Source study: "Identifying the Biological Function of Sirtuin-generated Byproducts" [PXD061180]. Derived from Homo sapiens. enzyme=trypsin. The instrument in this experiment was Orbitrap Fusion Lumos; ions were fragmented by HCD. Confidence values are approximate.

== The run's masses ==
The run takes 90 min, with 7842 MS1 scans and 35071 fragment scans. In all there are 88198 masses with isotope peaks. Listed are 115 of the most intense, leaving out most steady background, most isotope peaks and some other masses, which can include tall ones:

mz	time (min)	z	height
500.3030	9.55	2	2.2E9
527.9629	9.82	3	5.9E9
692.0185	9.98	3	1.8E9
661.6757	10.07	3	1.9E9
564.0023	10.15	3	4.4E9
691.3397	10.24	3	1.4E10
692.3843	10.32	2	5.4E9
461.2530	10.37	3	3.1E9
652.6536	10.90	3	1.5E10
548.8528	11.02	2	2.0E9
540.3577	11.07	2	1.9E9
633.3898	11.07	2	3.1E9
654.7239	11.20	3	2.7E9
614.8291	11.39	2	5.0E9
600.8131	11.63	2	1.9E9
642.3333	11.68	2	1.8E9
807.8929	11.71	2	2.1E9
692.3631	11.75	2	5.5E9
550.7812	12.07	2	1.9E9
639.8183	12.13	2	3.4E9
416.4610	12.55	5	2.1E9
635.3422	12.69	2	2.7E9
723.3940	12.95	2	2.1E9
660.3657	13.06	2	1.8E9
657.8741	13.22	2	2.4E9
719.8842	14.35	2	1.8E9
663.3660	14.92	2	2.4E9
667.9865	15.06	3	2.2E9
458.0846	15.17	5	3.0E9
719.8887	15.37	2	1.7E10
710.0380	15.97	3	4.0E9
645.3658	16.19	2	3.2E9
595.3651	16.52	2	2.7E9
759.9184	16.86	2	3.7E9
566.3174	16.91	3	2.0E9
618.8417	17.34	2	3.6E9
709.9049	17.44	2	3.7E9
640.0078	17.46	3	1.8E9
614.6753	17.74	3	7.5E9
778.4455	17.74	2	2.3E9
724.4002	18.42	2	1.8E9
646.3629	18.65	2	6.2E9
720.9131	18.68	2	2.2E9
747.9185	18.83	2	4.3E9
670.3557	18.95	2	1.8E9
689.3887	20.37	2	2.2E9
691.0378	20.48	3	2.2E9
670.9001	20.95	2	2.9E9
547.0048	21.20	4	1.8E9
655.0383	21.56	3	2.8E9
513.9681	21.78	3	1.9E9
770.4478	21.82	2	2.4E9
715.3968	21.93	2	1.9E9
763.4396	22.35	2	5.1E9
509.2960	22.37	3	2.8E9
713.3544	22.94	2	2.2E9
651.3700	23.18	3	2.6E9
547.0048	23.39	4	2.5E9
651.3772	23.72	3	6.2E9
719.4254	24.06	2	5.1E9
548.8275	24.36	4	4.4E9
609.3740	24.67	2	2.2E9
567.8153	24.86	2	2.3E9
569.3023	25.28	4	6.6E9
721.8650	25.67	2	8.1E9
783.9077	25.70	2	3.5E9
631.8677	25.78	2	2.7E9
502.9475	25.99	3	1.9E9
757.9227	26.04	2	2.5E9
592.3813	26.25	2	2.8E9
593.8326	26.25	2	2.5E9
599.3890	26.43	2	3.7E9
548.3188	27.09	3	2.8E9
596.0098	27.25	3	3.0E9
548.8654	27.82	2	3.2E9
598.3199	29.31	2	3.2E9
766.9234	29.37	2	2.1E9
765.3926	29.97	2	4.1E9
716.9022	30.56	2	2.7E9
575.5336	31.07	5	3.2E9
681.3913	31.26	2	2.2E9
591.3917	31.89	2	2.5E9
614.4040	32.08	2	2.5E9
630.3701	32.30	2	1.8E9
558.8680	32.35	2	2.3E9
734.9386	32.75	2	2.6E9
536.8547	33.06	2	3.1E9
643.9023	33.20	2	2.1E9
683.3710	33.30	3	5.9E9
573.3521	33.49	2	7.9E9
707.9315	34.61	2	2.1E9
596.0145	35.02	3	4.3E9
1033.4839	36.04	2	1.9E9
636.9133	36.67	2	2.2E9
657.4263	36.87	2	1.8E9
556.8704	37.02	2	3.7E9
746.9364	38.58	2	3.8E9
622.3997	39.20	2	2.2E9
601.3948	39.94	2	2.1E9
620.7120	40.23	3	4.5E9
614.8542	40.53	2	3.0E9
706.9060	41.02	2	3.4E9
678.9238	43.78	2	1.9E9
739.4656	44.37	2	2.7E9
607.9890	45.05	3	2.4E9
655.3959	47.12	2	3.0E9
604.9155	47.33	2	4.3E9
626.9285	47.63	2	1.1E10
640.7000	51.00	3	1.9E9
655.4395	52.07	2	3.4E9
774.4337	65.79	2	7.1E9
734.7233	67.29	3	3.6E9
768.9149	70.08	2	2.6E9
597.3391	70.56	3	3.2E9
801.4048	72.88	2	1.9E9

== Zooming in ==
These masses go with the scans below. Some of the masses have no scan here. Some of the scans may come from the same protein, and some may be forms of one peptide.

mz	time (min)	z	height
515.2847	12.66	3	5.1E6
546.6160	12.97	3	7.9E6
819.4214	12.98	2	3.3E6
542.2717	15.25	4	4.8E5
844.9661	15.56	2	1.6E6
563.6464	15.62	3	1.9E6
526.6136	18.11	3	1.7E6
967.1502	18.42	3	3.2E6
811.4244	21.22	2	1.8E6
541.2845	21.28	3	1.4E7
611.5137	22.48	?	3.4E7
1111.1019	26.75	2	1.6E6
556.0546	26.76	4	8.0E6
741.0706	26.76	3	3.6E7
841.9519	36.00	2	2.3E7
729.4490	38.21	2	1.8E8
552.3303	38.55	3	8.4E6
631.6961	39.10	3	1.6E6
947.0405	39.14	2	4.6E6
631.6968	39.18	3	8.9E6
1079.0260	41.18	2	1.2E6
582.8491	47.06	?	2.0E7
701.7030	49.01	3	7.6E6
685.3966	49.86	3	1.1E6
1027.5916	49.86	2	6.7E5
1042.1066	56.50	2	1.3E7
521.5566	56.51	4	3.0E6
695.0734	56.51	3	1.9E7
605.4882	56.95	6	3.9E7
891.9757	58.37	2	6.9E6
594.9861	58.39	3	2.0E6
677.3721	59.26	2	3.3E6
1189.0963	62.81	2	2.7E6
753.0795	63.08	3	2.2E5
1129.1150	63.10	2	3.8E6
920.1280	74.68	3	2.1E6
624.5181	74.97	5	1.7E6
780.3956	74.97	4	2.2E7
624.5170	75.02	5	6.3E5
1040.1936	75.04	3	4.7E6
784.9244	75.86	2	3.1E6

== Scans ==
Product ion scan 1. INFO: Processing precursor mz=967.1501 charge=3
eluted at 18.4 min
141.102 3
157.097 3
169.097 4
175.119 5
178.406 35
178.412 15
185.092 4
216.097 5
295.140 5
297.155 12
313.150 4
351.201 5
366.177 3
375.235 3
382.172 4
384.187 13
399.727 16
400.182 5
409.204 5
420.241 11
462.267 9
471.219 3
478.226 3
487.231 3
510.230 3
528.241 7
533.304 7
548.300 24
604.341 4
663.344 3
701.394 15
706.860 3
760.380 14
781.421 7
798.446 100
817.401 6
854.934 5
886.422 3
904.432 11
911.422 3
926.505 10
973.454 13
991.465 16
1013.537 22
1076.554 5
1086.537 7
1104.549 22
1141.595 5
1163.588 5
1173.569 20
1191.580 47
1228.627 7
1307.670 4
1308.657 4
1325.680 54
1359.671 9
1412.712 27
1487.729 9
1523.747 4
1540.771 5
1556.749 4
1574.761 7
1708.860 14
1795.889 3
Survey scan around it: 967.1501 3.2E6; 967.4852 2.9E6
Likeliest peptide: [TMTpro]-DQPDGSSLSPAQSPSQSQPPAASSLR [99%]
From: Myosin phosphatase Rho-interacting protein (MPRIP, Q6WCQ1)
Ions assigned: {"int. PA-CO": 141.102, "int. SP-CO": 157.097, "int. PA": 169.097, "y1": 175.119, "int. SP": 185.092, "int. QS": 216.097, "int. QSP-H2O": 295.140, "int. PAQ": 297.155, "int. QSP": 313.150, "y7++": 351.201, "y3": 375.235, "int. SPAQ": 384.187, "y8++": 399.727, "int. QSPS": 400.182, "b1": 420.241, "y4": 462.267, "int. PSQSQ": 528.241, "y5": 533.304, "b2": 548.300, "y6": 604.341, "y13++": 663.344, "y7": 701.394, "y14++": 706.860, "b4": 760.380, "y8-NH3": 781.421, "y8": 798.446, "b5": 817.401, "y17++": 854.934, "b6-H2O": 886.422, "b6": 904.432, "y9": 926.505, "b7-H2O": 973.454, "b7": 991.465, "y10": 1013.537, "a8": 1076.554, "b8-H2O": 1086.537, "b8": 1104.549, "y11": 1141.595, "a9": 1163.588, "b9-H2O": 1173.569, "b9": 1191.580, "y12": 1228.627, "y13-H2O": 1307.670, "y13-NH3": 1308.657, "y13": 1325.680, "b11": 1359.671, "y14": 1412.712, "b12": 1487.729, "y15-NH3": 1523.747, "y15": 1540.771, "b13-H2O": 1556.749, "b13": 1574.761, "y17": 1708.860, "y18": 1795.889}

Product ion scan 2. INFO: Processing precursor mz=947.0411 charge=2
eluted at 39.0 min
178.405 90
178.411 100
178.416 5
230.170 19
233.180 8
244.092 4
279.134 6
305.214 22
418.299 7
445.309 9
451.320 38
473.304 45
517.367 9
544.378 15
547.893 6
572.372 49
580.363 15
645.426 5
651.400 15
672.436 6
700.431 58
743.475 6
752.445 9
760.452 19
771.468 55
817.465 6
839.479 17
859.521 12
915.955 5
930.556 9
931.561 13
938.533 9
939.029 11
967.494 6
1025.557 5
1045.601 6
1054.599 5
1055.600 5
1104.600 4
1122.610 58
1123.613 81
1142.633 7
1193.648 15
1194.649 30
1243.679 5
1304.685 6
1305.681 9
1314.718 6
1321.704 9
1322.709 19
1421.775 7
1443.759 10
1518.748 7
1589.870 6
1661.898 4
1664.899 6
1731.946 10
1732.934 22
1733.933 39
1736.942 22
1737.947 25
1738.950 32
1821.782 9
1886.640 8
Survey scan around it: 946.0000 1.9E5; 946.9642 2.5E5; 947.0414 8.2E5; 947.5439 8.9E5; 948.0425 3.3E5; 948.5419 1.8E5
Likeliest peptide: [TMTpro]-PAVQAPWSTAEK[TMTpro] [99%]
From: Intersectin-1 (ITSN1, Q15811)
Ions assigned: {"intact tag": 305.214, "a2": 445.309, "y1": 451.320, "b2": 473.304, "a3": 544.378, "b3": 572.372, "y2": 580.363, "y3": 651.400, "a4": 672.436, "b4": 700.431, "a5": 743.475, "y4": 752.445, "b5": 771.468, "y5": 839.479, "precursor-NH3++": 938.533, "precursor-NH3++ M+1": 939.029, "y6": 1025.557, "b7": 1054.599, "b7 M+1": 1055.600, "y7-H2O": 1104.600, "y7": 1122.610, "b8-H2O": 1123.613, "y8": 1193.648, "y9-NH3": 1304.685, "y9-NH3 M+1": 1305.681, "y9": 1321.704}

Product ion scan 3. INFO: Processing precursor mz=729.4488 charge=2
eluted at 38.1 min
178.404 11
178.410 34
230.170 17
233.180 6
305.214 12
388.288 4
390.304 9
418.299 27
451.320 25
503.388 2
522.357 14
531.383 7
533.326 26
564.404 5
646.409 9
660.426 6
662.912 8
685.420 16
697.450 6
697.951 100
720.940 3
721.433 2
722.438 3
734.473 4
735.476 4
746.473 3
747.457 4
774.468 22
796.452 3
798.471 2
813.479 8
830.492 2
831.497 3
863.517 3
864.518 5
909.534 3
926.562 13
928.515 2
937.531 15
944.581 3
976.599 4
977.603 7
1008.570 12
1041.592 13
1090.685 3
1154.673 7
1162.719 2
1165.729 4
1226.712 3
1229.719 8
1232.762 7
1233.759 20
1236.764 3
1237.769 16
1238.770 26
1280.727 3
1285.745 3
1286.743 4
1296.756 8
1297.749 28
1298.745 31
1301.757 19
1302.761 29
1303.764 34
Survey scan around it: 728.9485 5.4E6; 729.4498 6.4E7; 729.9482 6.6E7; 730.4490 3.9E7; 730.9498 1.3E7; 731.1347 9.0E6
Likeliest peptide: [TMTpro]-LLESLM[Oxidation]K[TMTpro] [85%]
From: Metabotropic glutamate receptor 5 (GRM5, P41594)
Ions assigned: {"intact tag": 305.214, "a1": 390.304, "b1": 418.299, "y1": 451.320, "a2": 503.388, "b2": 531.383, "b3": 660.426, "precursor-CH4SO++": 697.450, "precursor-NH3++": 720.940, "y4-CH4SO": 734.473, "b4": 747.457, "y4": 798.471, "y5-CH4SO": 863.517, "y6-CH4SO": 976.599}

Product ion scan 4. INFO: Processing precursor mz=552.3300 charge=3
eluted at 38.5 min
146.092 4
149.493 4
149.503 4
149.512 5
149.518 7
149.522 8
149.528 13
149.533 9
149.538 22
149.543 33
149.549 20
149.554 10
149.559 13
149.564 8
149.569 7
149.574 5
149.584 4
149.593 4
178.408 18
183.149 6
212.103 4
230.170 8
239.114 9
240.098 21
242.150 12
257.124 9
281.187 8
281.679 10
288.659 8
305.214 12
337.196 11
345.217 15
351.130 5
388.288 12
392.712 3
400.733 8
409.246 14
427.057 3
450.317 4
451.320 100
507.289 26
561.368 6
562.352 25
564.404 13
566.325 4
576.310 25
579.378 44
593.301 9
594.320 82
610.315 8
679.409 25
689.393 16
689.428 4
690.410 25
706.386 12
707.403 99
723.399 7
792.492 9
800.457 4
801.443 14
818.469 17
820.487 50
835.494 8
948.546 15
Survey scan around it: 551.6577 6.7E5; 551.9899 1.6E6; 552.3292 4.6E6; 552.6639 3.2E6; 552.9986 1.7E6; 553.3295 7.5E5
Likeliest peptide: no confident match

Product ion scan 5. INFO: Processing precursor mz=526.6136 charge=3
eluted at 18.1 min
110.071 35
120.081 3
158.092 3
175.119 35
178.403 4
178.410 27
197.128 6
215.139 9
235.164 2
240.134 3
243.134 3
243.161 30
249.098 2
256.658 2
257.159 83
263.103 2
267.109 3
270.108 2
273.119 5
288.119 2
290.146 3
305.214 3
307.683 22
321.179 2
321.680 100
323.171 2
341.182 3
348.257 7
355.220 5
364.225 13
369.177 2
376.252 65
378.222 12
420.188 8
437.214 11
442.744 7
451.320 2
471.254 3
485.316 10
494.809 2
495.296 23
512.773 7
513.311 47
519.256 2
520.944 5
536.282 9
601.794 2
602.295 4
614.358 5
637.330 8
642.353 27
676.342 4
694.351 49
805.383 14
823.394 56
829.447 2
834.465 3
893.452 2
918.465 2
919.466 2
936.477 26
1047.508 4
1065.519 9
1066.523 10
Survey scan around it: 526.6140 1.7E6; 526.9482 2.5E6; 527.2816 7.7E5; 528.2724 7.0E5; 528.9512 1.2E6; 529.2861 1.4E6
Likeliest peptide: [TMTpro]-AHEIEGTVFDR [99%]
From: Oxysterol-binding protein-related protein 3 (OSBPL3, Q9H4L5)
Ions assigned: {"imm(H)": 110.071, "imm(F)": 120.081, "y1-NH3": 158.092, "y1": 175.119, "int. EI-CO": 215.139, "int. EI": 243.134, "int. HE-H2O": 249.098, "b2++": 257.159, "int. FD": 263.103, "int. HE": 267.109, "int. EGT-H2O": 270.108, "y2-NH3": 273.119, "int. EGT": 288.119, "y2": 290.146, "intact tag": 305.214, "b3++": 321.680, "a1": 348.257, "b1": 376.252, "b4++": 378.222, "y3-NH3": 420.188, "y3": 437.214, "b5++": 442.744, "b6++": 471.254, "a2": 485.316, "b2-H2O": 495.296, "b7-H2O++": 512.773, "b2": 513.311, "y4-NH3": 519.256, "y4": 536.282, "y10++": 601.794, "a3": 614.358, "y5": 637.330, "b3": 642.353, "y6-H2O": 676.342, "y6": 694.351, "y7-H2O": 805.383, "y7": 823.394, "y8-H2O": 918.465, "y8-H2O M+1": 919.466, "y8": 936.477, "y9-H2O": 1047.508, "y9": 1065.519, "y9 M+1": 1066.523}

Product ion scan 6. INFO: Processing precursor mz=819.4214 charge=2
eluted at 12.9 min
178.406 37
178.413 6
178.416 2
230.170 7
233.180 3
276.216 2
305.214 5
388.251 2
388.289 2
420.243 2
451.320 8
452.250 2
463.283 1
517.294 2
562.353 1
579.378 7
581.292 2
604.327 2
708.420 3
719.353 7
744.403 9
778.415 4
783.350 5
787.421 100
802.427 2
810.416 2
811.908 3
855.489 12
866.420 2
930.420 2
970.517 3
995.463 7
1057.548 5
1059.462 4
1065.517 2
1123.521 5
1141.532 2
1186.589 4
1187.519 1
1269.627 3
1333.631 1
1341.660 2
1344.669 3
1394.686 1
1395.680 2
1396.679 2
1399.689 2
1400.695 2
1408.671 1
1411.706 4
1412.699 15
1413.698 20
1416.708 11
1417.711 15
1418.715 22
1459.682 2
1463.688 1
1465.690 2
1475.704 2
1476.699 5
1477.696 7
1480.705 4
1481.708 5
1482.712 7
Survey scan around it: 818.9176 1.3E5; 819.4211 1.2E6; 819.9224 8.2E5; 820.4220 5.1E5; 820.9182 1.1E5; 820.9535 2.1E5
Likeliest peptide: [TMTpro]-M[Oxidation]ESDFEQK[TMTpro] [90%]
From: Protein diaphanous homolog 1 (DIAPH1, O60610)
Ions assigned: {"intact tag": 305.214, "y1": 451.320, "b1": 452.250, "b2-CH4SO": 517.294, "y2-NH3": 562.353, "y2": 579.378, "b2": 581.292, "b3-CH4SO": 604.327, "y3": 708.420, "b4-CH4SO": 719.353, "b4": 783.350, "precursor-CH4SO++": 787.421, "precursor-H2O++": 810.416, "y4": 855.489, "b5-CH4SO": 866.420, "b5": 930.420, "y5": 970.517, "b6-CH4SO": 995.463, "y6": 1057.548, "b6": 1059.462, "b7-CH4SO": 1123.521, "y7": 1186.589, "b7": 1187.519}

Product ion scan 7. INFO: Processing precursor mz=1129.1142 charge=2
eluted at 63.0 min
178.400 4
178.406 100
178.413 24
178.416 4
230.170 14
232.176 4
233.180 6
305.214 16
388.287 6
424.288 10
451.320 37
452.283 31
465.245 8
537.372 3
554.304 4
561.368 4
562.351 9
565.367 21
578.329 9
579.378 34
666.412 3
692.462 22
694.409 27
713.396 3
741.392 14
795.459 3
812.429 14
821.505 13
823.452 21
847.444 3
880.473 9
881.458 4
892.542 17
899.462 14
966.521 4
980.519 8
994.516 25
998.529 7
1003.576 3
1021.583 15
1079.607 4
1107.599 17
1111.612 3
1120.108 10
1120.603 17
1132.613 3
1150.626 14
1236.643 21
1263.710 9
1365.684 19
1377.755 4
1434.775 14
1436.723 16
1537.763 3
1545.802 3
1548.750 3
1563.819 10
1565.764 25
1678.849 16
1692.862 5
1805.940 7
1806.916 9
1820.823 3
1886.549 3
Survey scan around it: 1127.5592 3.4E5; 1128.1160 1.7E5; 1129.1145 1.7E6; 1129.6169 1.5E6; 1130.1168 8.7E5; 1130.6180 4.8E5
Likeliest peptide: [TMTpro]-FLEEGNLEEAEIQK[TMTpro] [99%]
From: Oxysterol-binding protein-related protein 3 (OSBPL3, Q9H4L5)
Ions assigned: {"intact tag": 305.214, "a1": 424.288, "y1": 451.320, "b1": 452.283, "a2": 537.372, "y2-H2O": 561.368, "y2-NH3": 562.351, "b2": 565.367, "y2": 579.378, "a3": 666.412, "y3": 692.462, "b3": 694.409, "a4": 795.459, "y4": 821.505, "b4": 823.452, "b5": 880.473, "y5": 892.542, "a6": 966.521, "b6": 994.516, "y6-H2O": 1003.576, "y6": 1021.583, "a7": 1079.607, "b7": 1107.599, "precursor-H2O++": 1120.108, "precursor-NH3++": 1120.603, "y7-H2O": 1132.613, "y7": 1150.626, "b8": 1236.643, "y8": 1263.710, "b9": 1365.684, "y9": 1377.755, "y10": 1434.775, "b10": 1436.723, "a11": 1537.763, "y11-H2O": 1545.802, "b11-NH3": 1548.750, "y11": 1563.819, "b11": 1565.764, "b12": 1678.849, "y12": 1692.862, "y13": 1805.940, "b13": 1806.916}

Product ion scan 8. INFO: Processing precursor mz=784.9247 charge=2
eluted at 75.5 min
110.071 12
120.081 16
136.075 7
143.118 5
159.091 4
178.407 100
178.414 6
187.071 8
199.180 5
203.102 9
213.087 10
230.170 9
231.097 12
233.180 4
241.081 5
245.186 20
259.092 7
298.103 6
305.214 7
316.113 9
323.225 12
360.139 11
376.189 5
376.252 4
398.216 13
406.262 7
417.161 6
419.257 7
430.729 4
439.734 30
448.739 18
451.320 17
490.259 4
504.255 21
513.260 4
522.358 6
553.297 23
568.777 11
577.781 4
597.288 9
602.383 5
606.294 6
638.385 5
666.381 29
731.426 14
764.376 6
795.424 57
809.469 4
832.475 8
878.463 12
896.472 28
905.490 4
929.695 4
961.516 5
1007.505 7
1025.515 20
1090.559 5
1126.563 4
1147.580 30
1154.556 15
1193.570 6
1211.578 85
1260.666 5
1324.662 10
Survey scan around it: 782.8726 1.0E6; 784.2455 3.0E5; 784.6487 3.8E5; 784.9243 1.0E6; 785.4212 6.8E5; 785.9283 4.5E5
Likeliest peptide: [TMTpro]-TM[Oxidation]LETEEGILL [99%]
From: Protein diaphanous homolog 1 (DIAPH1, O60610)
Ions assigned: {"y2": 245.186, "int. EEG-H2O": 298.103, "intact tag": 305.214, "int. EEG": 316.113, "int. ETE": 360.139, "b1": 406.262, "int. TEEG": 417.161, "b2": 553.297, "b3-CH4SO": 602.383, "a3": 638.385, "b3": 666.381, "b4-CH4SO": 731.426, "b4": 795.424, "b5-CH4SO": 832.475, "b5-H2O": 878.463, "b5": 896.472, "b6-CH4SO": 961.516, "b6-H2O": 1007.505, "b6": 1025.515, "b7-CH4SO": 1090.559, "a7": 1126.563, "b8-CH4SO": 1147.580, "b7": 1154.556, "b8-H2O": 1193.570, "b8": 1211.578, "b9-CH4SO": 1260.666, "b9": 1324.662}

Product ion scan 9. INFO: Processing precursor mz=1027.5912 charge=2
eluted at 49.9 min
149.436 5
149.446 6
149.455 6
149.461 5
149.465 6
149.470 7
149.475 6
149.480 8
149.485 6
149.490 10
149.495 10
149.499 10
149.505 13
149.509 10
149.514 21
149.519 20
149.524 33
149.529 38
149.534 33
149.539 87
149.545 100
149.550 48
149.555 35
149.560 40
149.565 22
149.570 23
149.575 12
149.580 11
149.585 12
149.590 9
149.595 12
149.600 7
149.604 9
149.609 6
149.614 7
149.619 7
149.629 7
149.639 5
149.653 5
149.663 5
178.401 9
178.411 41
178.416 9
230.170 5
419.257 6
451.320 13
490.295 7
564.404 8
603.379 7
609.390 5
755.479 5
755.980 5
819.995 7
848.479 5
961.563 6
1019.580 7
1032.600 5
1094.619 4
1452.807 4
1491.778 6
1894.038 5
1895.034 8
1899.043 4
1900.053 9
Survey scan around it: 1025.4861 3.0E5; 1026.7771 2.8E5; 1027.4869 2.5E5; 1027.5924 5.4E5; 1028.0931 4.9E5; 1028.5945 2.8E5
Likeliest peptide: [TMTpro]-NALSSALAQNTDLK[TMTpro] [90%]
From: Oxysterol-binding protein-related protein 3 (OSBPL3, Q9H4L5)
Ions assigned: {"b1": 419.257, "y1": 451.320, "b2": 490.295, "y2": 564.404, "b3": 603.379, "b6": 848.479, "b7": 961.563, "b8": 1032.600}

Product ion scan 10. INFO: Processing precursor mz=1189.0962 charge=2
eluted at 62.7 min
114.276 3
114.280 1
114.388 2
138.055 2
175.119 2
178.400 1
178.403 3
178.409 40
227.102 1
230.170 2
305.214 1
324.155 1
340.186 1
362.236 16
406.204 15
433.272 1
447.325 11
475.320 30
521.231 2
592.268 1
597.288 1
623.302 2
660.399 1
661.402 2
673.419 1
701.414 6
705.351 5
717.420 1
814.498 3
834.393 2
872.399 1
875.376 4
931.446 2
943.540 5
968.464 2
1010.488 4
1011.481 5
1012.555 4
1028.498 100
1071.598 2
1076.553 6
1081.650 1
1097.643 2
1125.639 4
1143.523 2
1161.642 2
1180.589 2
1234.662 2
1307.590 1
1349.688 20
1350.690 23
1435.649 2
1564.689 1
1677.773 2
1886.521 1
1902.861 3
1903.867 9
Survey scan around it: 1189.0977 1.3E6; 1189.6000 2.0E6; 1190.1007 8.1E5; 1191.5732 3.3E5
Likeliest peptide: [TMTpro]-GIPELEQYDPPELADSSGR [99%]
From: N-terminal kinase-like protein (SCYL1, Q96KG9)
Ions assigned: {"y1": 175.119, "int. PE": 227.102, "intact tag": 305.214, "int. PPE": 324.155, "int. IPE": 340.186, "b1": 362.236, "y4": 406.204, "a2": 447.325, "b2": 475.320, "y5": 521.231, "y6": 592.268, "int. PELEQ": 597.288, "int. PPELAD": 623.302, "a4": 673.419, "b4": 701.414, "y7": 705.351, "b5": 814.498, "y8": 834.393, "y9": 931.446, "b6": 943.540, "y10-H2O": 1010.488, "y10-NH3": 1011.481, "y10": 1028.498, "b7": 1071.598, "y11": 1143.523, "precursor-NH3++": 1180.589, "b8": 1234.662, "b9": 1349.688, "b9 M+1": 1350.690, "y17": 1902.861}

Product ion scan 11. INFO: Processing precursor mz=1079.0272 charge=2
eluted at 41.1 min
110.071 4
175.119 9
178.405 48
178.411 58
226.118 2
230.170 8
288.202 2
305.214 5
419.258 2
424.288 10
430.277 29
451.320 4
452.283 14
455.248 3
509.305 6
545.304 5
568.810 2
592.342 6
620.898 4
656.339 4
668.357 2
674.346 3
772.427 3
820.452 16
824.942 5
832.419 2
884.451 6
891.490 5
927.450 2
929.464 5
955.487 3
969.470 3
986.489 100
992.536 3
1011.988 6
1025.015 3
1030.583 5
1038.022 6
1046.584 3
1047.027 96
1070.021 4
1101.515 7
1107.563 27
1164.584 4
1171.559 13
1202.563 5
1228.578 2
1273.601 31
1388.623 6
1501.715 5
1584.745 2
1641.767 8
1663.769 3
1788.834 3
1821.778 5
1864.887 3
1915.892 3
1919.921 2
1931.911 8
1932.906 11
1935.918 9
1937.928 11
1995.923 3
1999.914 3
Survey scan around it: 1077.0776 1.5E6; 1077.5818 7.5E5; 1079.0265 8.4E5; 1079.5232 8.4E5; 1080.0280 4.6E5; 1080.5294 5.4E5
Likeliest peptide: [TMTpro]-FGM[Oxidation]LDATDGPGTEDAALR [99%]
From: Myosin phosphatase Rho-interacting protein (MPRIP, Q6WCQ1)
Ions assigned: {"y1": 175.119, "y2": 288.202, "intact tag": 305.214, "a1": 424.288, "y4": 430.277, "b1": 452.283, "b2": 509.305, "y5": 545.304, "b3-CH4SO": 592.342, "b3": 656.339, "y6": 674.346, "b5-CH4SO": 820.452, "y8": 832.419, "b5": 884.451, "b6-CH4SO": 891.490, "y9": 929.464, "b6": 955.487, "y10-NH3": 969.470, "y10": 986.489, "b7-CH4SO": 992.536, "precursor-CH4SO++": 1047.027, "precursor-H2O++": 1070.021, "y11": 1101.515, "b8-CH4SO": 1107.563, "b9-CH4SO": 1164.584, "b8": 1171.559, "y12": 1202.563, "b9": 1228.578, "y13": 1273.601, "y14": 1388.623, "y15": 1501.715, "y16-CH4SO": 1584.745, "y17-CH4SO": 1641.767, "b14-CH4SO": 1663.769}

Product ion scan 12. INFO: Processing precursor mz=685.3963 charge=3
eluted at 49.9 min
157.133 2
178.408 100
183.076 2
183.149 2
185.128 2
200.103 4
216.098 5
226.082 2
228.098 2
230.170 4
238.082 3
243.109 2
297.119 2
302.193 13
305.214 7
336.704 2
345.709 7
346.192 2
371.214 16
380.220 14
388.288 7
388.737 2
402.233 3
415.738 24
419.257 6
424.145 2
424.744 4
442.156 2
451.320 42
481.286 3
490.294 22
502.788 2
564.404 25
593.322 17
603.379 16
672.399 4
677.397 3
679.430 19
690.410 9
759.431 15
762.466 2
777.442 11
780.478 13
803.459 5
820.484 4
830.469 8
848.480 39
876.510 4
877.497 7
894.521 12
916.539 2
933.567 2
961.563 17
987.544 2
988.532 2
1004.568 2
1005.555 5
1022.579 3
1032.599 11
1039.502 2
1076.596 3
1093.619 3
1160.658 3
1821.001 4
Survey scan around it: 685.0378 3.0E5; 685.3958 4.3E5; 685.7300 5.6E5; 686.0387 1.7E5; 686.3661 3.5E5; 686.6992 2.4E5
Same neutral mass as scan 9, at another charge and at about the same time. The peaks in common include that scan's b1, b2, b3, b6, b7, b8, y1 and y2.
Likeliest peptide: [TMTpro]-NALSSALAQNTDLK[TMTpro] [99%]
From: Oxysterol-binding protein-related protein 3 (OSBPL3, Q9H4L5)
Ions assigned: {"int. AL-CO": 157.133, "int. AL": 185.128, "int. AQ": 200.103, "int. NT": 216.098, "int. QN": 243.109, "intact tag": 305.214, "b1": 419.257, "y1": 451.320, "b2": 490.294, "y6-H2O++": 502.788, "y2": 564.404, "b3": 603.379, "b4-H2O": 672.399, "y3": 679.430, "b4": 690.410, "b5-H2O": 759.431, "y4-H2O": 762.466, "b5": 777.442, "y4": 780.478, "a6": 820.484, "b6-H2O": 830.469, "b6": 848.480, "y5-H2O": 876.510, "y5-NH3": 877.497, "y5": 894.521, "a7": 933.567, "b7": 961.563, "y6-H2O": 1004.568, "y6-NH3": 1005.555, "y6": 1022.579, "b8": 1032.599, "y7-NH3": 1076.596, "y7": 1093.619, "b9": 1160.658}

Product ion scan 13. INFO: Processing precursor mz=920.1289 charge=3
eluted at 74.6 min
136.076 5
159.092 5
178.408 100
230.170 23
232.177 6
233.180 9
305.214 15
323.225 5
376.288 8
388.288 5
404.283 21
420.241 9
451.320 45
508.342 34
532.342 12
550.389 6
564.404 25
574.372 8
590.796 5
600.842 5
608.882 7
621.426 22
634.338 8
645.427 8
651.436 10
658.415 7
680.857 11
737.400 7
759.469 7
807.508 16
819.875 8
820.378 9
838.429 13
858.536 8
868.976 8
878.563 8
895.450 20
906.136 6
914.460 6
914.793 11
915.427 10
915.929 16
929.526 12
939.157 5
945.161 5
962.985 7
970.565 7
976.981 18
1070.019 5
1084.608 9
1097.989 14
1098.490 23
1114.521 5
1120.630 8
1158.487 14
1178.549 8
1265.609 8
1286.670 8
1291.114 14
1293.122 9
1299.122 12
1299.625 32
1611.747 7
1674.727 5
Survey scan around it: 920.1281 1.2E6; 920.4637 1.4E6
Likeliest peptide: [TMTpro]-VQLNVFDEQGEEDSYDLK[TMTpro], carrying a sodium ion in place of a proton (+21.982 Da) at an undetermined site [90%]
From: Protein diaphanous homolog 1 (DIAPH1, O60610)
Ions assigned: {"imm(Y)": 136.076, "intact tag": 305.214, "a1": 376.288, "b1": 404.283, "y1": 451.320, "b2": 532.342, "y2": 564.404, "b3": 645.427, "b4": 759.469, "y11++": 819.875, "y11++ M+1": 820.378, "b5": 858.536, "precursor-NH3+++": 914.460, "precursor-NH3+++ M+1": 914.793, "y5": 929.526, "b7": 1120.630}

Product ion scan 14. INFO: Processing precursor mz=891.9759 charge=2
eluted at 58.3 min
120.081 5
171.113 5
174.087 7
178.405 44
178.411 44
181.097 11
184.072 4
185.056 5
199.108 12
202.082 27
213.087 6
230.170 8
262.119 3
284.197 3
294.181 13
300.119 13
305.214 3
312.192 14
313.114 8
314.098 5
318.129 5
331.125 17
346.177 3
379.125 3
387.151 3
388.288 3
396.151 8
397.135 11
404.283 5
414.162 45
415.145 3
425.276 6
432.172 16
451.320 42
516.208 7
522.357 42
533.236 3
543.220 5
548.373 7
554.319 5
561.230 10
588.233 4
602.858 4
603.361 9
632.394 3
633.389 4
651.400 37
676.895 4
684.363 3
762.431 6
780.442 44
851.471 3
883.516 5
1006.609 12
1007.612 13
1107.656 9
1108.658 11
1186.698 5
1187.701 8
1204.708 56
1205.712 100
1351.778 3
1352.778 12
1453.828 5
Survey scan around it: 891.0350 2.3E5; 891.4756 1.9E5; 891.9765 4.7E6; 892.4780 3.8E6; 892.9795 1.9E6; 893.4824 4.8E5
Likeliest peptide: NSETFPTILEEAK[TMTpro] [99%]
From: Protein diaphanous homolog 1 (DIAPH1, O60610)
Ions assigned: {"imm(F)": 120.081, "int. PT-CO": 171.113, "a2": 174.087, "int. PT-H2O": 181.097, "b2-H2O": 184.072, "b2-NH3": 185.056, "int. PT": 199.108, "b2": 202.082, "int. PTI-H2O": 294.181, "int. SET-H2O": 300.119, "intact tag": 305.214, "int. PTI": 312.192, "b3-H2O": 313.114, "b3-NH3": 314.098, "int. SET": 318.129, "b3": 331.125, "int. TFP": 346.177, "b4-H2O": 414.162, "b4-NH3": 415.145, "int. PTIL": 425.276, "b4": 432.172, "y1": 451.320, "y2": 522.357, "int. PTILE": 554.319, "b5-H2O": 561.230, "y8++": 602.858, "y3-H2O": 633.389, "y3": 651.400, "y4-H2O": 762.431, "y4": 780.442, "y6": 1006.609, "y6 M+1": 1007.612, "y7": 1107.656, "y7 M+1": 1108.658, "y8-H2O": 1186.698, "y8": 1204.708, "y9": 1351.778}

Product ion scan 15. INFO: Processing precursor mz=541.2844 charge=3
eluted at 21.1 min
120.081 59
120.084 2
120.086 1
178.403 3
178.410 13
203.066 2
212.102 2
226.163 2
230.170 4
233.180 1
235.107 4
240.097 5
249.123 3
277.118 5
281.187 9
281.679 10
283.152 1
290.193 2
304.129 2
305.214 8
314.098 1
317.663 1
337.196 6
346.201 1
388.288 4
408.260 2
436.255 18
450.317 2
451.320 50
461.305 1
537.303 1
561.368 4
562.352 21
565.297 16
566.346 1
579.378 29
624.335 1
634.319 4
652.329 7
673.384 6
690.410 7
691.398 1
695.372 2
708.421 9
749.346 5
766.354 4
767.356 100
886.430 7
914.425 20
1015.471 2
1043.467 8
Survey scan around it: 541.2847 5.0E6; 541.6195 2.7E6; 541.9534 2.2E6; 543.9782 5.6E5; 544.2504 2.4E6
Relative to scan 6, this peptide measures about 16.00 Da lighter. The peaks in common include that scan's y1, y2 and y3. Moved by the same mass: that scan's b1 to 436.255, b2 to 565.297, b4 to 767.356, b5 to 914.425, b6 to 1043.467.
Likeliest peptide: [TMTpro]-MESDFEQK[TMTpro] [99%]
From: Protein diaphanous homolog 1 (DIAPH1, O60610)
Ions assigned: {"imm(F)": 120.081, "int. SD": 203.066, "y1++": 226.163, "int. FE-CO": 249.123, "int. FE": 277.118, "y2-NH3++": 281.679, "y2++": 290.193, "intact tag": 305.214, "y3-NH3++": 346.201, "a1": 408.260, "b1": 436.255, "y1": 451.320, "a2": 537.303, "y2-H2O": 561.368, "y2-NH3": 562.352, "b2": 565.297, "y2": 579.378, "a3": 624.335, "b3-H2O": 634.319, "b3": 652.329, "y3-H2O": 690.410, "y3-NH3": 691.398, "y3": 708.421, "b4-H2O": 749.346, "b4": 767.356, "a5": 886.430, "b5": 914.425, "a6": 1015.471, "b6": 1043.467}

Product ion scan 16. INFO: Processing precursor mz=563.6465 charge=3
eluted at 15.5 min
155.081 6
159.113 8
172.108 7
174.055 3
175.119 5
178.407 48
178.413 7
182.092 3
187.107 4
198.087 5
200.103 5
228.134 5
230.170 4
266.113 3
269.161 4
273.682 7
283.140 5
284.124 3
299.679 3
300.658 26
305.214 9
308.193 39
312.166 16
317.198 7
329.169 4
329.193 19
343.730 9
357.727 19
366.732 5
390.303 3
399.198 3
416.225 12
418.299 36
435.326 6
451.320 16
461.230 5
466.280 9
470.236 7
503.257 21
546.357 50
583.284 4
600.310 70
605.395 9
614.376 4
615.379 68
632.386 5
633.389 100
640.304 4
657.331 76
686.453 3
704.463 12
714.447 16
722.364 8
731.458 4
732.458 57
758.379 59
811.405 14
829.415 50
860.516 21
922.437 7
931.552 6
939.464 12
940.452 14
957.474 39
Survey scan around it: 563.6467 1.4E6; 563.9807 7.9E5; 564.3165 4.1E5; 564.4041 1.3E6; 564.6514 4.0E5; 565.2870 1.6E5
Likeliest peptide: [TMTpro]-LQSVQATGPSSPGR [99%]
From: Colorectal mutant cancer protein (MCC, P23508)
Ions assigned: {"int. GP": 155.081, "int. SV-CO": 159.113, "y1": 175.119, "int. SV": 187.107, "y4-NH3++": 200.103, "int. VQ": 228.134, "y6++": 300.658, "intact tag": 305.214, "y3-NH3": 312.166, "y7++": 329.169, "y3": 329.193, "a1": 390.303, "y4-NH3": 399.198, "y4": 416.225, "b1": 418.299, "y10-H2O++": 470.236, "y5": 503.257, "b2": 546.357, "y6-NH3": 583.284, "y6": 600.310, "a3": 605.395, "b3-H2O": 615.379, "b3": 633.389, "y7-NH3": 640.304, "y7": 657.331, "a4": 704.463, "b4-H2O": 714.447, "b4": 732.458, "y8": 758.379, "y9-H2O": 811.405, "y9": 829.415, "b5": 860.516, "b6": 931.552, "y10-H2O": 939.464, "y10-NH3": 940.452, "y10": 957.474}

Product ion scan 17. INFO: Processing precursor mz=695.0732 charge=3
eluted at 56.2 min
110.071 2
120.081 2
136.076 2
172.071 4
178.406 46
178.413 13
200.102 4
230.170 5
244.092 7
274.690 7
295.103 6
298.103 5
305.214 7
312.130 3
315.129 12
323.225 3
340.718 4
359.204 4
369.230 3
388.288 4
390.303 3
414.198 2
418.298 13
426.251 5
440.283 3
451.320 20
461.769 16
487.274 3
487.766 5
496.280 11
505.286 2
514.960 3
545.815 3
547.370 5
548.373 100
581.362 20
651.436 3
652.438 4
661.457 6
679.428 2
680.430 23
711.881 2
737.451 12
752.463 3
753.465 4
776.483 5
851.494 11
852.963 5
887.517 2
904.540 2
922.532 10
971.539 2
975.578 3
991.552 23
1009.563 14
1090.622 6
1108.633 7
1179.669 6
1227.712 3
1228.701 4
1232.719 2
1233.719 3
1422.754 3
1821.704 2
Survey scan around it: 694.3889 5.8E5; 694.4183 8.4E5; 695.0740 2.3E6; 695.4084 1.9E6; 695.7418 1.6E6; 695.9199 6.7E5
Likeliest peptide: [TMTpro]-IYVGNASVAQDIPK[TMTpro] [99%]
From: Dual specificity protein phosphatase 3 (DUSP3, P51452)
Ions assigned: {"imm(Y)": 136.076, "int. GN": 172.071, "int. AQ": 200.102, "int. QD": 244.092, "y2++": 274.690, "intact tag": 305.214, "int. AQD": 315.129, "a1": 390.303, "int. VAQD": 414.198, "b1": 418.298, "y1": 451.320, "y2": 548.373, "b2": 581.362, "a3": 652.438, "y3": 661.457, "b3": 680.430, "b4": 737.451, "y4": 776.483, "b5": 851.494, "y5-NH3": 887.517, "y5": 904.540, "b6": 922.532, "y6": 975.578, "b7-H2O": 991.552, "b7": 1009.563, "b8-H2O": 1090.622, "b8": 1108.633, "b9": 1179.669, "y9": 1232.719, "y9 M+1": 1233.719, "b11": 1422.754}

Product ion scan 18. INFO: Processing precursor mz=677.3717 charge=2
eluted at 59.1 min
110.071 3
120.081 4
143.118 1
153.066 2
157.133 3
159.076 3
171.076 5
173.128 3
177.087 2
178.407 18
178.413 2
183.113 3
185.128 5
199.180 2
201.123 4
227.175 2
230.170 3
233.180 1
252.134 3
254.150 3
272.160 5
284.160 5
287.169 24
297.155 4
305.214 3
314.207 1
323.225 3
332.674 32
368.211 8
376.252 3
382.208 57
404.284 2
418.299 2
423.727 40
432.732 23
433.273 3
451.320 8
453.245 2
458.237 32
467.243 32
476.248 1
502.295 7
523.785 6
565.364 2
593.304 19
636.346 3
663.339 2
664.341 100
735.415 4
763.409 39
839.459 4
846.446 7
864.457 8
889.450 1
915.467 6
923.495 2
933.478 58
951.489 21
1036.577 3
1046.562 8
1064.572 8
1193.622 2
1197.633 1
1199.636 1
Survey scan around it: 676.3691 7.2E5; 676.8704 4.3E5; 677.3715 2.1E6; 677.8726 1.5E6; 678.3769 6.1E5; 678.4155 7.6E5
Likeliest peptide: [TMTpro]-AGC[Carbamidomethyl]AVTSLLAS [99%]
From: Protein diaphanous homolog 1 (DIAPH1, O60610)
Ions assigned: {"int. LA-CO": 157.133, "y2-H2O": 159.076, "int. VT-CO": 173.128, "y2": 177.087, "int. VT-H2O": 183.113, "int. LA": 185.128, "int. LL-CO": 199.180, "int. VT": 201.123, "int. LL": 227.175, "y3-H2O": 272.160, "intact tag": 305.214, "int. SLL": 314.207, "b1": 376.252, "b2": 433.273, "b3": 593.304, "a4": 636.346, "b4": 664.341, "a5": 735.415, "b5": 763.409, "b6-H2O": 846.446, "b6": 864.457, "a7": 923.495, "b7-H2O": 933.478, "b7": 951.489, "a8": 1036.577, "b8-H2O": 1046.562, "b8": 1064.572}

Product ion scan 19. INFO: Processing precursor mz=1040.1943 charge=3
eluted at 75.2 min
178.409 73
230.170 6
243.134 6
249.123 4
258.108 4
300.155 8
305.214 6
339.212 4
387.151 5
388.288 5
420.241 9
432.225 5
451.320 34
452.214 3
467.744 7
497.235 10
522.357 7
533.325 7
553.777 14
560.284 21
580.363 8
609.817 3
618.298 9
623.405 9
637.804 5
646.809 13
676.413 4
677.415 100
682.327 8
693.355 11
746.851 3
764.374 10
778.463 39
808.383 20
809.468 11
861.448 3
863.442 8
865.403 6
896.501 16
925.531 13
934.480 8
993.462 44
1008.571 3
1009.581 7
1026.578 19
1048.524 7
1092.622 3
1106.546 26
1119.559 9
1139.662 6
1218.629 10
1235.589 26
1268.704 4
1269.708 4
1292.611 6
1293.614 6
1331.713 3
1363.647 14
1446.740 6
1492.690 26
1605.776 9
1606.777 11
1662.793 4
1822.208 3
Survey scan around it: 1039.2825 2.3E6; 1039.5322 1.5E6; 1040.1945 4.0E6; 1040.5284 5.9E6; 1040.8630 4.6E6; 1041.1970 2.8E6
Likeliest peptide: [TMTpro]-DLC[Carbamidomethyl]DGQLEGAEIGSTEITFTPEK[TMTpro] [99%]
From: RNA 3'-terminal phosphate cyclase (RTCA, O00442)
Ions assigned: {"int. LE": 243.134, "int. TF": 249.123, "int. EGA": 258.108, "int. LEG": 300.155, "intact tag": 305.214, "y3++": 339.212, "int. EGAE": 387.151, "b1": 420.241, "y1": 451.320, "b2": 533.325, "y2": 580.363, "y3": 677.415, "b3": 693.355, "y4": 778.463, "b4": 808.383, "b5": 865.403, "y5": 925.531, "b6": 993.462, "y6-H2O": 1008.571, "y6": 1026.578, "b7": 1106.546, "y7": 1139.662, "b8": 1235.589, "y8": 1268.704, "b9": 1292.611, "b9 M+1": 1293.614, "b10": 1363.647, "b11": 1492.690, "b12": 1605.776, "b12 M+1": 1606.777, "b13": 1662.793}
Likely interfering peptide: [TMTpro]-AEGSDVANAVLDGADC[Carbamidomethyl]IM[Oxidation]LSGETAK[TMTpro] [z=3] - y2 522.357, y3 623.405, b5 764.374, y5 809.468, b6 863.442, y6 896.501, b7 934.480, y7 1009.581, b8 1048.524, b9 1119.559, b10 1218.629, y9 1269.708, b11 1331.713, b12 1446.740

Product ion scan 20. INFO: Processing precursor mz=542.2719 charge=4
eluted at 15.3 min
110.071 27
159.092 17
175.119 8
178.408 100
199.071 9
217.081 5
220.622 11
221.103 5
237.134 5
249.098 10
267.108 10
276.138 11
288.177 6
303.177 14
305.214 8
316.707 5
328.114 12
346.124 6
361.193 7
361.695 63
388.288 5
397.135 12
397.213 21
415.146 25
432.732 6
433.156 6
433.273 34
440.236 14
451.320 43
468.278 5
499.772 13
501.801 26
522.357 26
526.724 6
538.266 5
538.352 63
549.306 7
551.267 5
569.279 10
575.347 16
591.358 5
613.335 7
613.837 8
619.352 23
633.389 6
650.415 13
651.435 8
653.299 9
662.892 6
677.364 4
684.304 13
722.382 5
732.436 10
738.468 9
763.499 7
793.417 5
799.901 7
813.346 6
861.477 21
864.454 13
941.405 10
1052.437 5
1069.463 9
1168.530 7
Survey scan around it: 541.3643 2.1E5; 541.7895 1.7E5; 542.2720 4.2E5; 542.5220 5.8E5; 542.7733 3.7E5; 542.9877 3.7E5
Likeliest peptide: [TMTpro]-QWLEHVQQEDEHQR [99%]
From: Intersectin-1 (ITSN1, Q15811)
Ions assigned: {"imm(H)": 110.071, "imm(W)": 159.092, "y1": 175.119, "y3++": 220.622, "y4-H2O++": 276.138, "y2": 303.177, "intact tag": 305.214, "b1": 433.273, "y3": 440.236, "b5++": 499.772, "y8-NH3++": 526.724, "b6++": 549.306, "y4-H2O": 551.267, "y4": 569.279, "a2": 591.358, "b7++": 613.335, "b7++ M+1": 613.837, "b2": 619.352, "y10++": 653.299, "b8++": 677.364, "y5": 684.304, "b3": 732.436, "y6": 813.346, "b4": 861.477, "y7": 941.405, "y8-NH3": 1052.437, "y8": 1069.463, "y9": 1168.530}

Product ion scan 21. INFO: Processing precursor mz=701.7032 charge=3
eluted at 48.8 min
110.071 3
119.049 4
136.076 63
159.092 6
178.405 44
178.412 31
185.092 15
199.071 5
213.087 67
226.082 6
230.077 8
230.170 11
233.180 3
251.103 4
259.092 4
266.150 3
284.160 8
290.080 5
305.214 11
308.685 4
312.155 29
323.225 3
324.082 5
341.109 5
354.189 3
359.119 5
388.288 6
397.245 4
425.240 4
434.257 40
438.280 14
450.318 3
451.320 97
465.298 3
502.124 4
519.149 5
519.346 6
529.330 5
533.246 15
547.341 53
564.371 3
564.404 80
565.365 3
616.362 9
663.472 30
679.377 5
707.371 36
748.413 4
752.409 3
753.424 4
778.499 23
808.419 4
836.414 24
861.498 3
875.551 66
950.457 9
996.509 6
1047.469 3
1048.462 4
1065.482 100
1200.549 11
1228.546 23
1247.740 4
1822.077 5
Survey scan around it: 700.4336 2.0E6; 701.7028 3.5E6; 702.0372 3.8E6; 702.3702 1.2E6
Likeliest peptide: [TMTpro]-ELC[Carbamidomethyl]ENDYPDVLK[TMTpro] [99%]
From: Protein diaphanous homolog 1 (DIAPH1, O60610)
Ions assigned: {"imm(Y)": 136.076, "int. PD-CO": 185.092, "int. PD": 213.087, "int. ND": 230.077, "int. C[Carbamidomethyl]E": 290.080, "intact tag": 305.214, "int. PDV": 312.155, "int. END-H2O": 341.109, "int. END": 359.119, "int. PDVL": 425.240, "b1": 434.257, "y5++": 438.280, "y1": 451.320, "int. C[Carbamidomethyl]END": 519.149, "a2": 519.346, "b2-H2O": 529.330, "b2": 547.341, "y2": 564.404, "y3": 663.472, "a3": 679.377, "b3": 707.371, "y4": 778.499, "a4": 808.419, "b4": 836.414, "y5": 875.551, "b5": 950.457, "b6-H2O": 1047.469, "b6-NH3": 1048.462, "b6": 1065.482, "a7": 1200.549, "b7": 1228.546}

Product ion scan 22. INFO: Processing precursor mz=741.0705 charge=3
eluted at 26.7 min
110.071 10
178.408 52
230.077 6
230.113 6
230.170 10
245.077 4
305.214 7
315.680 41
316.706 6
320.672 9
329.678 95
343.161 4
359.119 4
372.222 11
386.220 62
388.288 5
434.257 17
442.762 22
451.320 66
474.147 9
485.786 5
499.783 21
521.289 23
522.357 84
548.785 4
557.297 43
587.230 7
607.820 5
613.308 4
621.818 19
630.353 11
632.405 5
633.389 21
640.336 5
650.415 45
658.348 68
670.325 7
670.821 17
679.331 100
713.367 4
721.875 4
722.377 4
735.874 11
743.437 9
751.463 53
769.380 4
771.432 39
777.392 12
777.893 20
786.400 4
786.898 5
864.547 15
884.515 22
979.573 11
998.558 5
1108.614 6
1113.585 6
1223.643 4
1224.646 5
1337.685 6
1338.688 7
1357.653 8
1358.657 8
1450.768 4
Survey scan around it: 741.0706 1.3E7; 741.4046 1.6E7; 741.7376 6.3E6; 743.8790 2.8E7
Likeliest peptide: [TMTpro]-ESHLLNDEDLTQAK[TMTpro] [99%]
From: Myosin phosphatase Rho-interacting protein (MPRIP, Q6WCQ1)
Ions assigned: {"imm(H)": 110.071, "int. ND": 230.077, "int. TQ": 230.113, "int. DE": 245.077, "intact tag": 305.214, "b3-H2O++": 320.672, "b3++": 329.678, "int. LND": 343.161, "int. NDE": 359.119, "b4++": 386.220, "b1": 434.257, "b5++": 442.762, "y1": 451.320, "int. NDED": 474.147, "b6++": 499.783, "b2": 521.289, "y2": 522.357, "b7-NH3++": 548.785, "b7++": 557.297, "b8-NH3++": 613.308, "b8++": 621.818, "a3": 630.353, "y3-H2O": 632.405, "y3-NH3": 633.389, "b3-H2O": 640.336, "y3": 650.415, "b3": 658.348, "b9-H2O++": 670.325, "b9-NH3++": 670.821, "b9++": 679.331, "b10++": 735.874, "a4": 743.437, "y4": 751.463, "b4": 771.432, "b11-H2O++": 777.392, "b11-H2O++ M+1": 777.893, "b11++": 786.400, "b11++ M+1": 786.898, "y5": 864.547, "b5": 884.515, "y6": 979.573, "b6": 998.558, "y7": 1108.614, "b7": 1113.585, "y8": 1223.643, "y8 M+1": 1224.646, "y9": 1337.685, "y9 M+1": 1338.688, "b9": 1357.653, "b9 M+1": 1358.657, "y10": 1450.768}

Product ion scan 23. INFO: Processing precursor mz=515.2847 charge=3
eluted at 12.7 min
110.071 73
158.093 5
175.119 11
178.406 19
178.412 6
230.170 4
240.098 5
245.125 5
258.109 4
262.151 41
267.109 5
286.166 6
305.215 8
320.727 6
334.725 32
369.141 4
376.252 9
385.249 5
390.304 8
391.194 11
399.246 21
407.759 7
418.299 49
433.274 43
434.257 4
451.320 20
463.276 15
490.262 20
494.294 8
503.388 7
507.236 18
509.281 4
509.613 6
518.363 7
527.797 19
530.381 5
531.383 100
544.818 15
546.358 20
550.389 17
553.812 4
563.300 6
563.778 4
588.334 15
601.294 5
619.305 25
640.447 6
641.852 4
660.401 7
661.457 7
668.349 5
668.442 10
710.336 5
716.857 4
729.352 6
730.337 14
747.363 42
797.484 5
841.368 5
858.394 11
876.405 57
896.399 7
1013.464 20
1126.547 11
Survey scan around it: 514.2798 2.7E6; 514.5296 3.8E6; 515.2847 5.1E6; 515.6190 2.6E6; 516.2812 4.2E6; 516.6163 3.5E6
Likeliest peptide: [TMTpro]-LLHEQEVESR [99%]
From: RAB6-interacting golgin (GORAB, Q5T7V8)
Ions assigned: {"imm(H)": 110.071, "y1-NH3": 158.093, "y1": 175.119, "int. EQ-H2O": 240.098, "y2-NH3": 245.125, "int. EQ": 258.109, "y2": 262.151, "int. HE": 267.109, "intact tag": 305.215, "b3++": 334.725, "a1": 390.304, "y3": 391.194, "b4++": 399.246, "b1": 418.299, "b5++": 463.276, "y4": 490.262, "a2": 503.388, "y8++": 507.236, "precursor-H2O+++": 509.281, "precursor-NH3+++": 509.613, "b6++": 527.797, "b2": 531.383, "y9++": 563.778, "y5-H2O": 601.294, "y5": 619.305, "a3": 640.447, "b8++": 641.852, "b3": 668.442, "y6-H2O": 729.352, "y6-NH3": 730.337, "y6": 747.363, "b4": 797.484, "y7-H2O": 858.394, "y7": 876.405, "y8": 1013.464, "y9": 1126.547}

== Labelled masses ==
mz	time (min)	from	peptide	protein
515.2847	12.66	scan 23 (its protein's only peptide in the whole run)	[TMTpro]-LLHEQEVESR	GORAB (rests on one peptide)
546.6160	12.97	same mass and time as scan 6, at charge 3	[TMTpro]-M[Oxidation]ESDFEQK[TMTpro]	DIAPH1
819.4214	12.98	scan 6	[TMTpro]-M[Oxidation]ESDFEQK[TMTpro]	DIAPH1
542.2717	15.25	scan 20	[TMTpro]-QWLEHVQQEDEHQR	ITSN1
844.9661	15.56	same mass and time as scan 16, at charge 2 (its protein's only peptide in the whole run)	[TMTpro]-LQSVQATGPSSPGR	MCC (rests on one peptide)
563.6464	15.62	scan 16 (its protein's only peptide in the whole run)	[TMTpro]-LQSVQATGPSSPGR	MCC (rests on one peptide)
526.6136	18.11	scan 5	[TMTpro]-AHEIEGTVFDR	OSBPL3
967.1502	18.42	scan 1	[TMTpro]-DQPDGSSLSPAQSPSQSQPPAASSLR	MPRIP
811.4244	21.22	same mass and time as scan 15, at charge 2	[TMTpro]-MESDFEQK[TMTpro]	DIAPH1
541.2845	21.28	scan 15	[TMTpro]-MESDFEQK[TMTpro]	DIAPH1
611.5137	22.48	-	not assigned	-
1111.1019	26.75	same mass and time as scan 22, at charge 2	[TMTpro]-ESHLLNDEDLTQAK[TMTpro]	MPRIP
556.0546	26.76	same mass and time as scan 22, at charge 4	[TMTpro]-ESHLLNDEDLTQAK[TMTpro]	MPRIP
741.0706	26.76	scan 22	[TMTpro]-ESHLLNDEDLTQAK[TMTpro]	MPRIP
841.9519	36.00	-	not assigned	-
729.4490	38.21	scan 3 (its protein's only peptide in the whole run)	[TMTpro]-LLESLM[Oxidation]K[TMTpro]	GRM5 (rests on one peptide)
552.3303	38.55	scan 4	not assigned	-
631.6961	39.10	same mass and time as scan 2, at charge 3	[TMTpro]-PAVQAPWSTAEK[TMTpro]	ITSN1
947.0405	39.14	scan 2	[TMTpro]-PAVQAPWSTAEK[TMTpro]	ITSN1
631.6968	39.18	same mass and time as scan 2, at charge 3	[TMTpro]-PAVQAPWSTAEK[TMTpro]	ITSN1
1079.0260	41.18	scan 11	[TMTpro]-FGM[Oxidation]LDATDGPGTEDAALR	MPRIP
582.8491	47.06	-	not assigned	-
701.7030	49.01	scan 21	[TMTpro]-ELC[Carbamidomethyl]ENDYPDVLK[TMTpro]	DIAPH1
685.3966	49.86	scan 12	[TMTpro]-NALSSALAQNTDLK[TMTpro]	OSBPL3
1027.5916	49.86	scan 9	[TMTpro]-NALSSALAQNTDLK[TMTpro]	OSBPL3
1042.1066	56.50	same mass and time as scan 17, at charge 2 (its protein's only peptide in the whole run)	[TMTpro]-IYVGNASVAQDIPK[TMTpro]	DUSP3 (rests on one peptide)
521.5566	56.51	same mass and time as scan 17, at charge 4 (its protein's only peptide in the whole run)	[TMTpro]-IYVGNASVAQDIPK[TMTpro]	DUSP3 (rests on one peptide)
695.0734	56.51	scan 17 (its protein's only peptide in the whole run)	[TMTpro]-IYVGNASVAQDIPK[TMTpro]	DUSP3 (rests on one peptide)
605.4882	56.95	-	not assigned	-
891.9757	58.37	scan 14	NSETFPTILEEAK[TMTpro]	DIAPH1
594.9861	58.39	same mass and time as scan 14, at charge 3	NSETFPTILEEAK[TMTpro]	DIAPH1
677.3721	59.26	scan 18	[TMTpro]-AGC[Carbamidomethyl]AVTSLLAS	DIAPH1
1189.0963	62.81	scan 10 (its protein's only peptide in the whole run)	[TMTpro]-GIPELEQYDPPELADSSGR	SCYL1 (rests on one peptide)
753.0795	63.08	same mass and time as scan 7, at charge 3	[TMTpro]-FLEEGNLEEAEIQK[TMTpro]	OSBPL3
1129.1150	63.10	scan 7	[TMTpro]-FLEEGNLEEAEIQK[TMTpro]	OSBPL3
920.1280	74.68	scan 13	[TMTpro]-VQLNVFDEQGEEDSYDLK[TMTpro] plus a sodium ion in place of a proton (+21.982 Da), site not determined	DIAPH1
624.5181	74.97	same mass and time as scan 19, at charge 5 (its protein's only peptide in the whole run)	[TMTpro]-DLC[Carbamidomethyl]DGQLEGAEIGSTEITFTPEK[TMTpro]	RTCA (rests on one peptide)
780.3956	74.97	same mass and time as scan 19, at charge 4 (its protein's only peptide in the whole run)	[TMTpro]-DLC[Carbamidomethyl]DGQLEGAEIGSTEITFTPEK[TMTpro]	RTCA (rests on one peptide)
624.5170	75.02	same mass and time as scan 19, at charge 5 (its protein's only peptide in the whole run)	[TMTpro]-DLC[Carbamidomethyl]DGQLEGAEIGSTEITFTPEK[TMTpro]	RTCA (rests on one peptide)
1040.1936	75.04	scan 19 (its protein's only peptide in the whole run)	[TMTpro]-DLC[Carbamidomethyl]DGQLEGAEIGSTEITFTPEK[TMTpro]	RTCA (rests on one peptide)
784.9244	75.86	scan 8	[TMTpro]-TM[Oxidation]LETEEGILL	DIAPH1

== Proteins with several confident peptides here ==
- Scans 1, 11 and 22: 3 peptides of Myosin phosphatase Rho-interacting protein (MPRIP, Q6WCQ1). These scans cover residues 30-43, 212-237 and 596-613 of its 1025 residues.
- Scans 2 and 20: 2 peptides of Intersectin-1 (ITSN1, Q15811). These scans cover residues 659-672 and 718-729 of its 1721 residues.
- Scans 5, 7, 9 and 12: 3 peptides of Oxysterol-binding protein-related protein 3 (OSBPL3, Q9H4L5). These scans cover residues 382-395, 732-742 and 816-829 of its 887 residues.
- Scans 6, 8, 13, 14, 15, 18 and 21: 6 peptides of Protein diaphanous homolog 1 (DIAPH1, O60610). These scans cover residues 233-243, 360-377, 505-512, 1025-1036, 1225-1235 and 1253-1265 of its 1272 residues.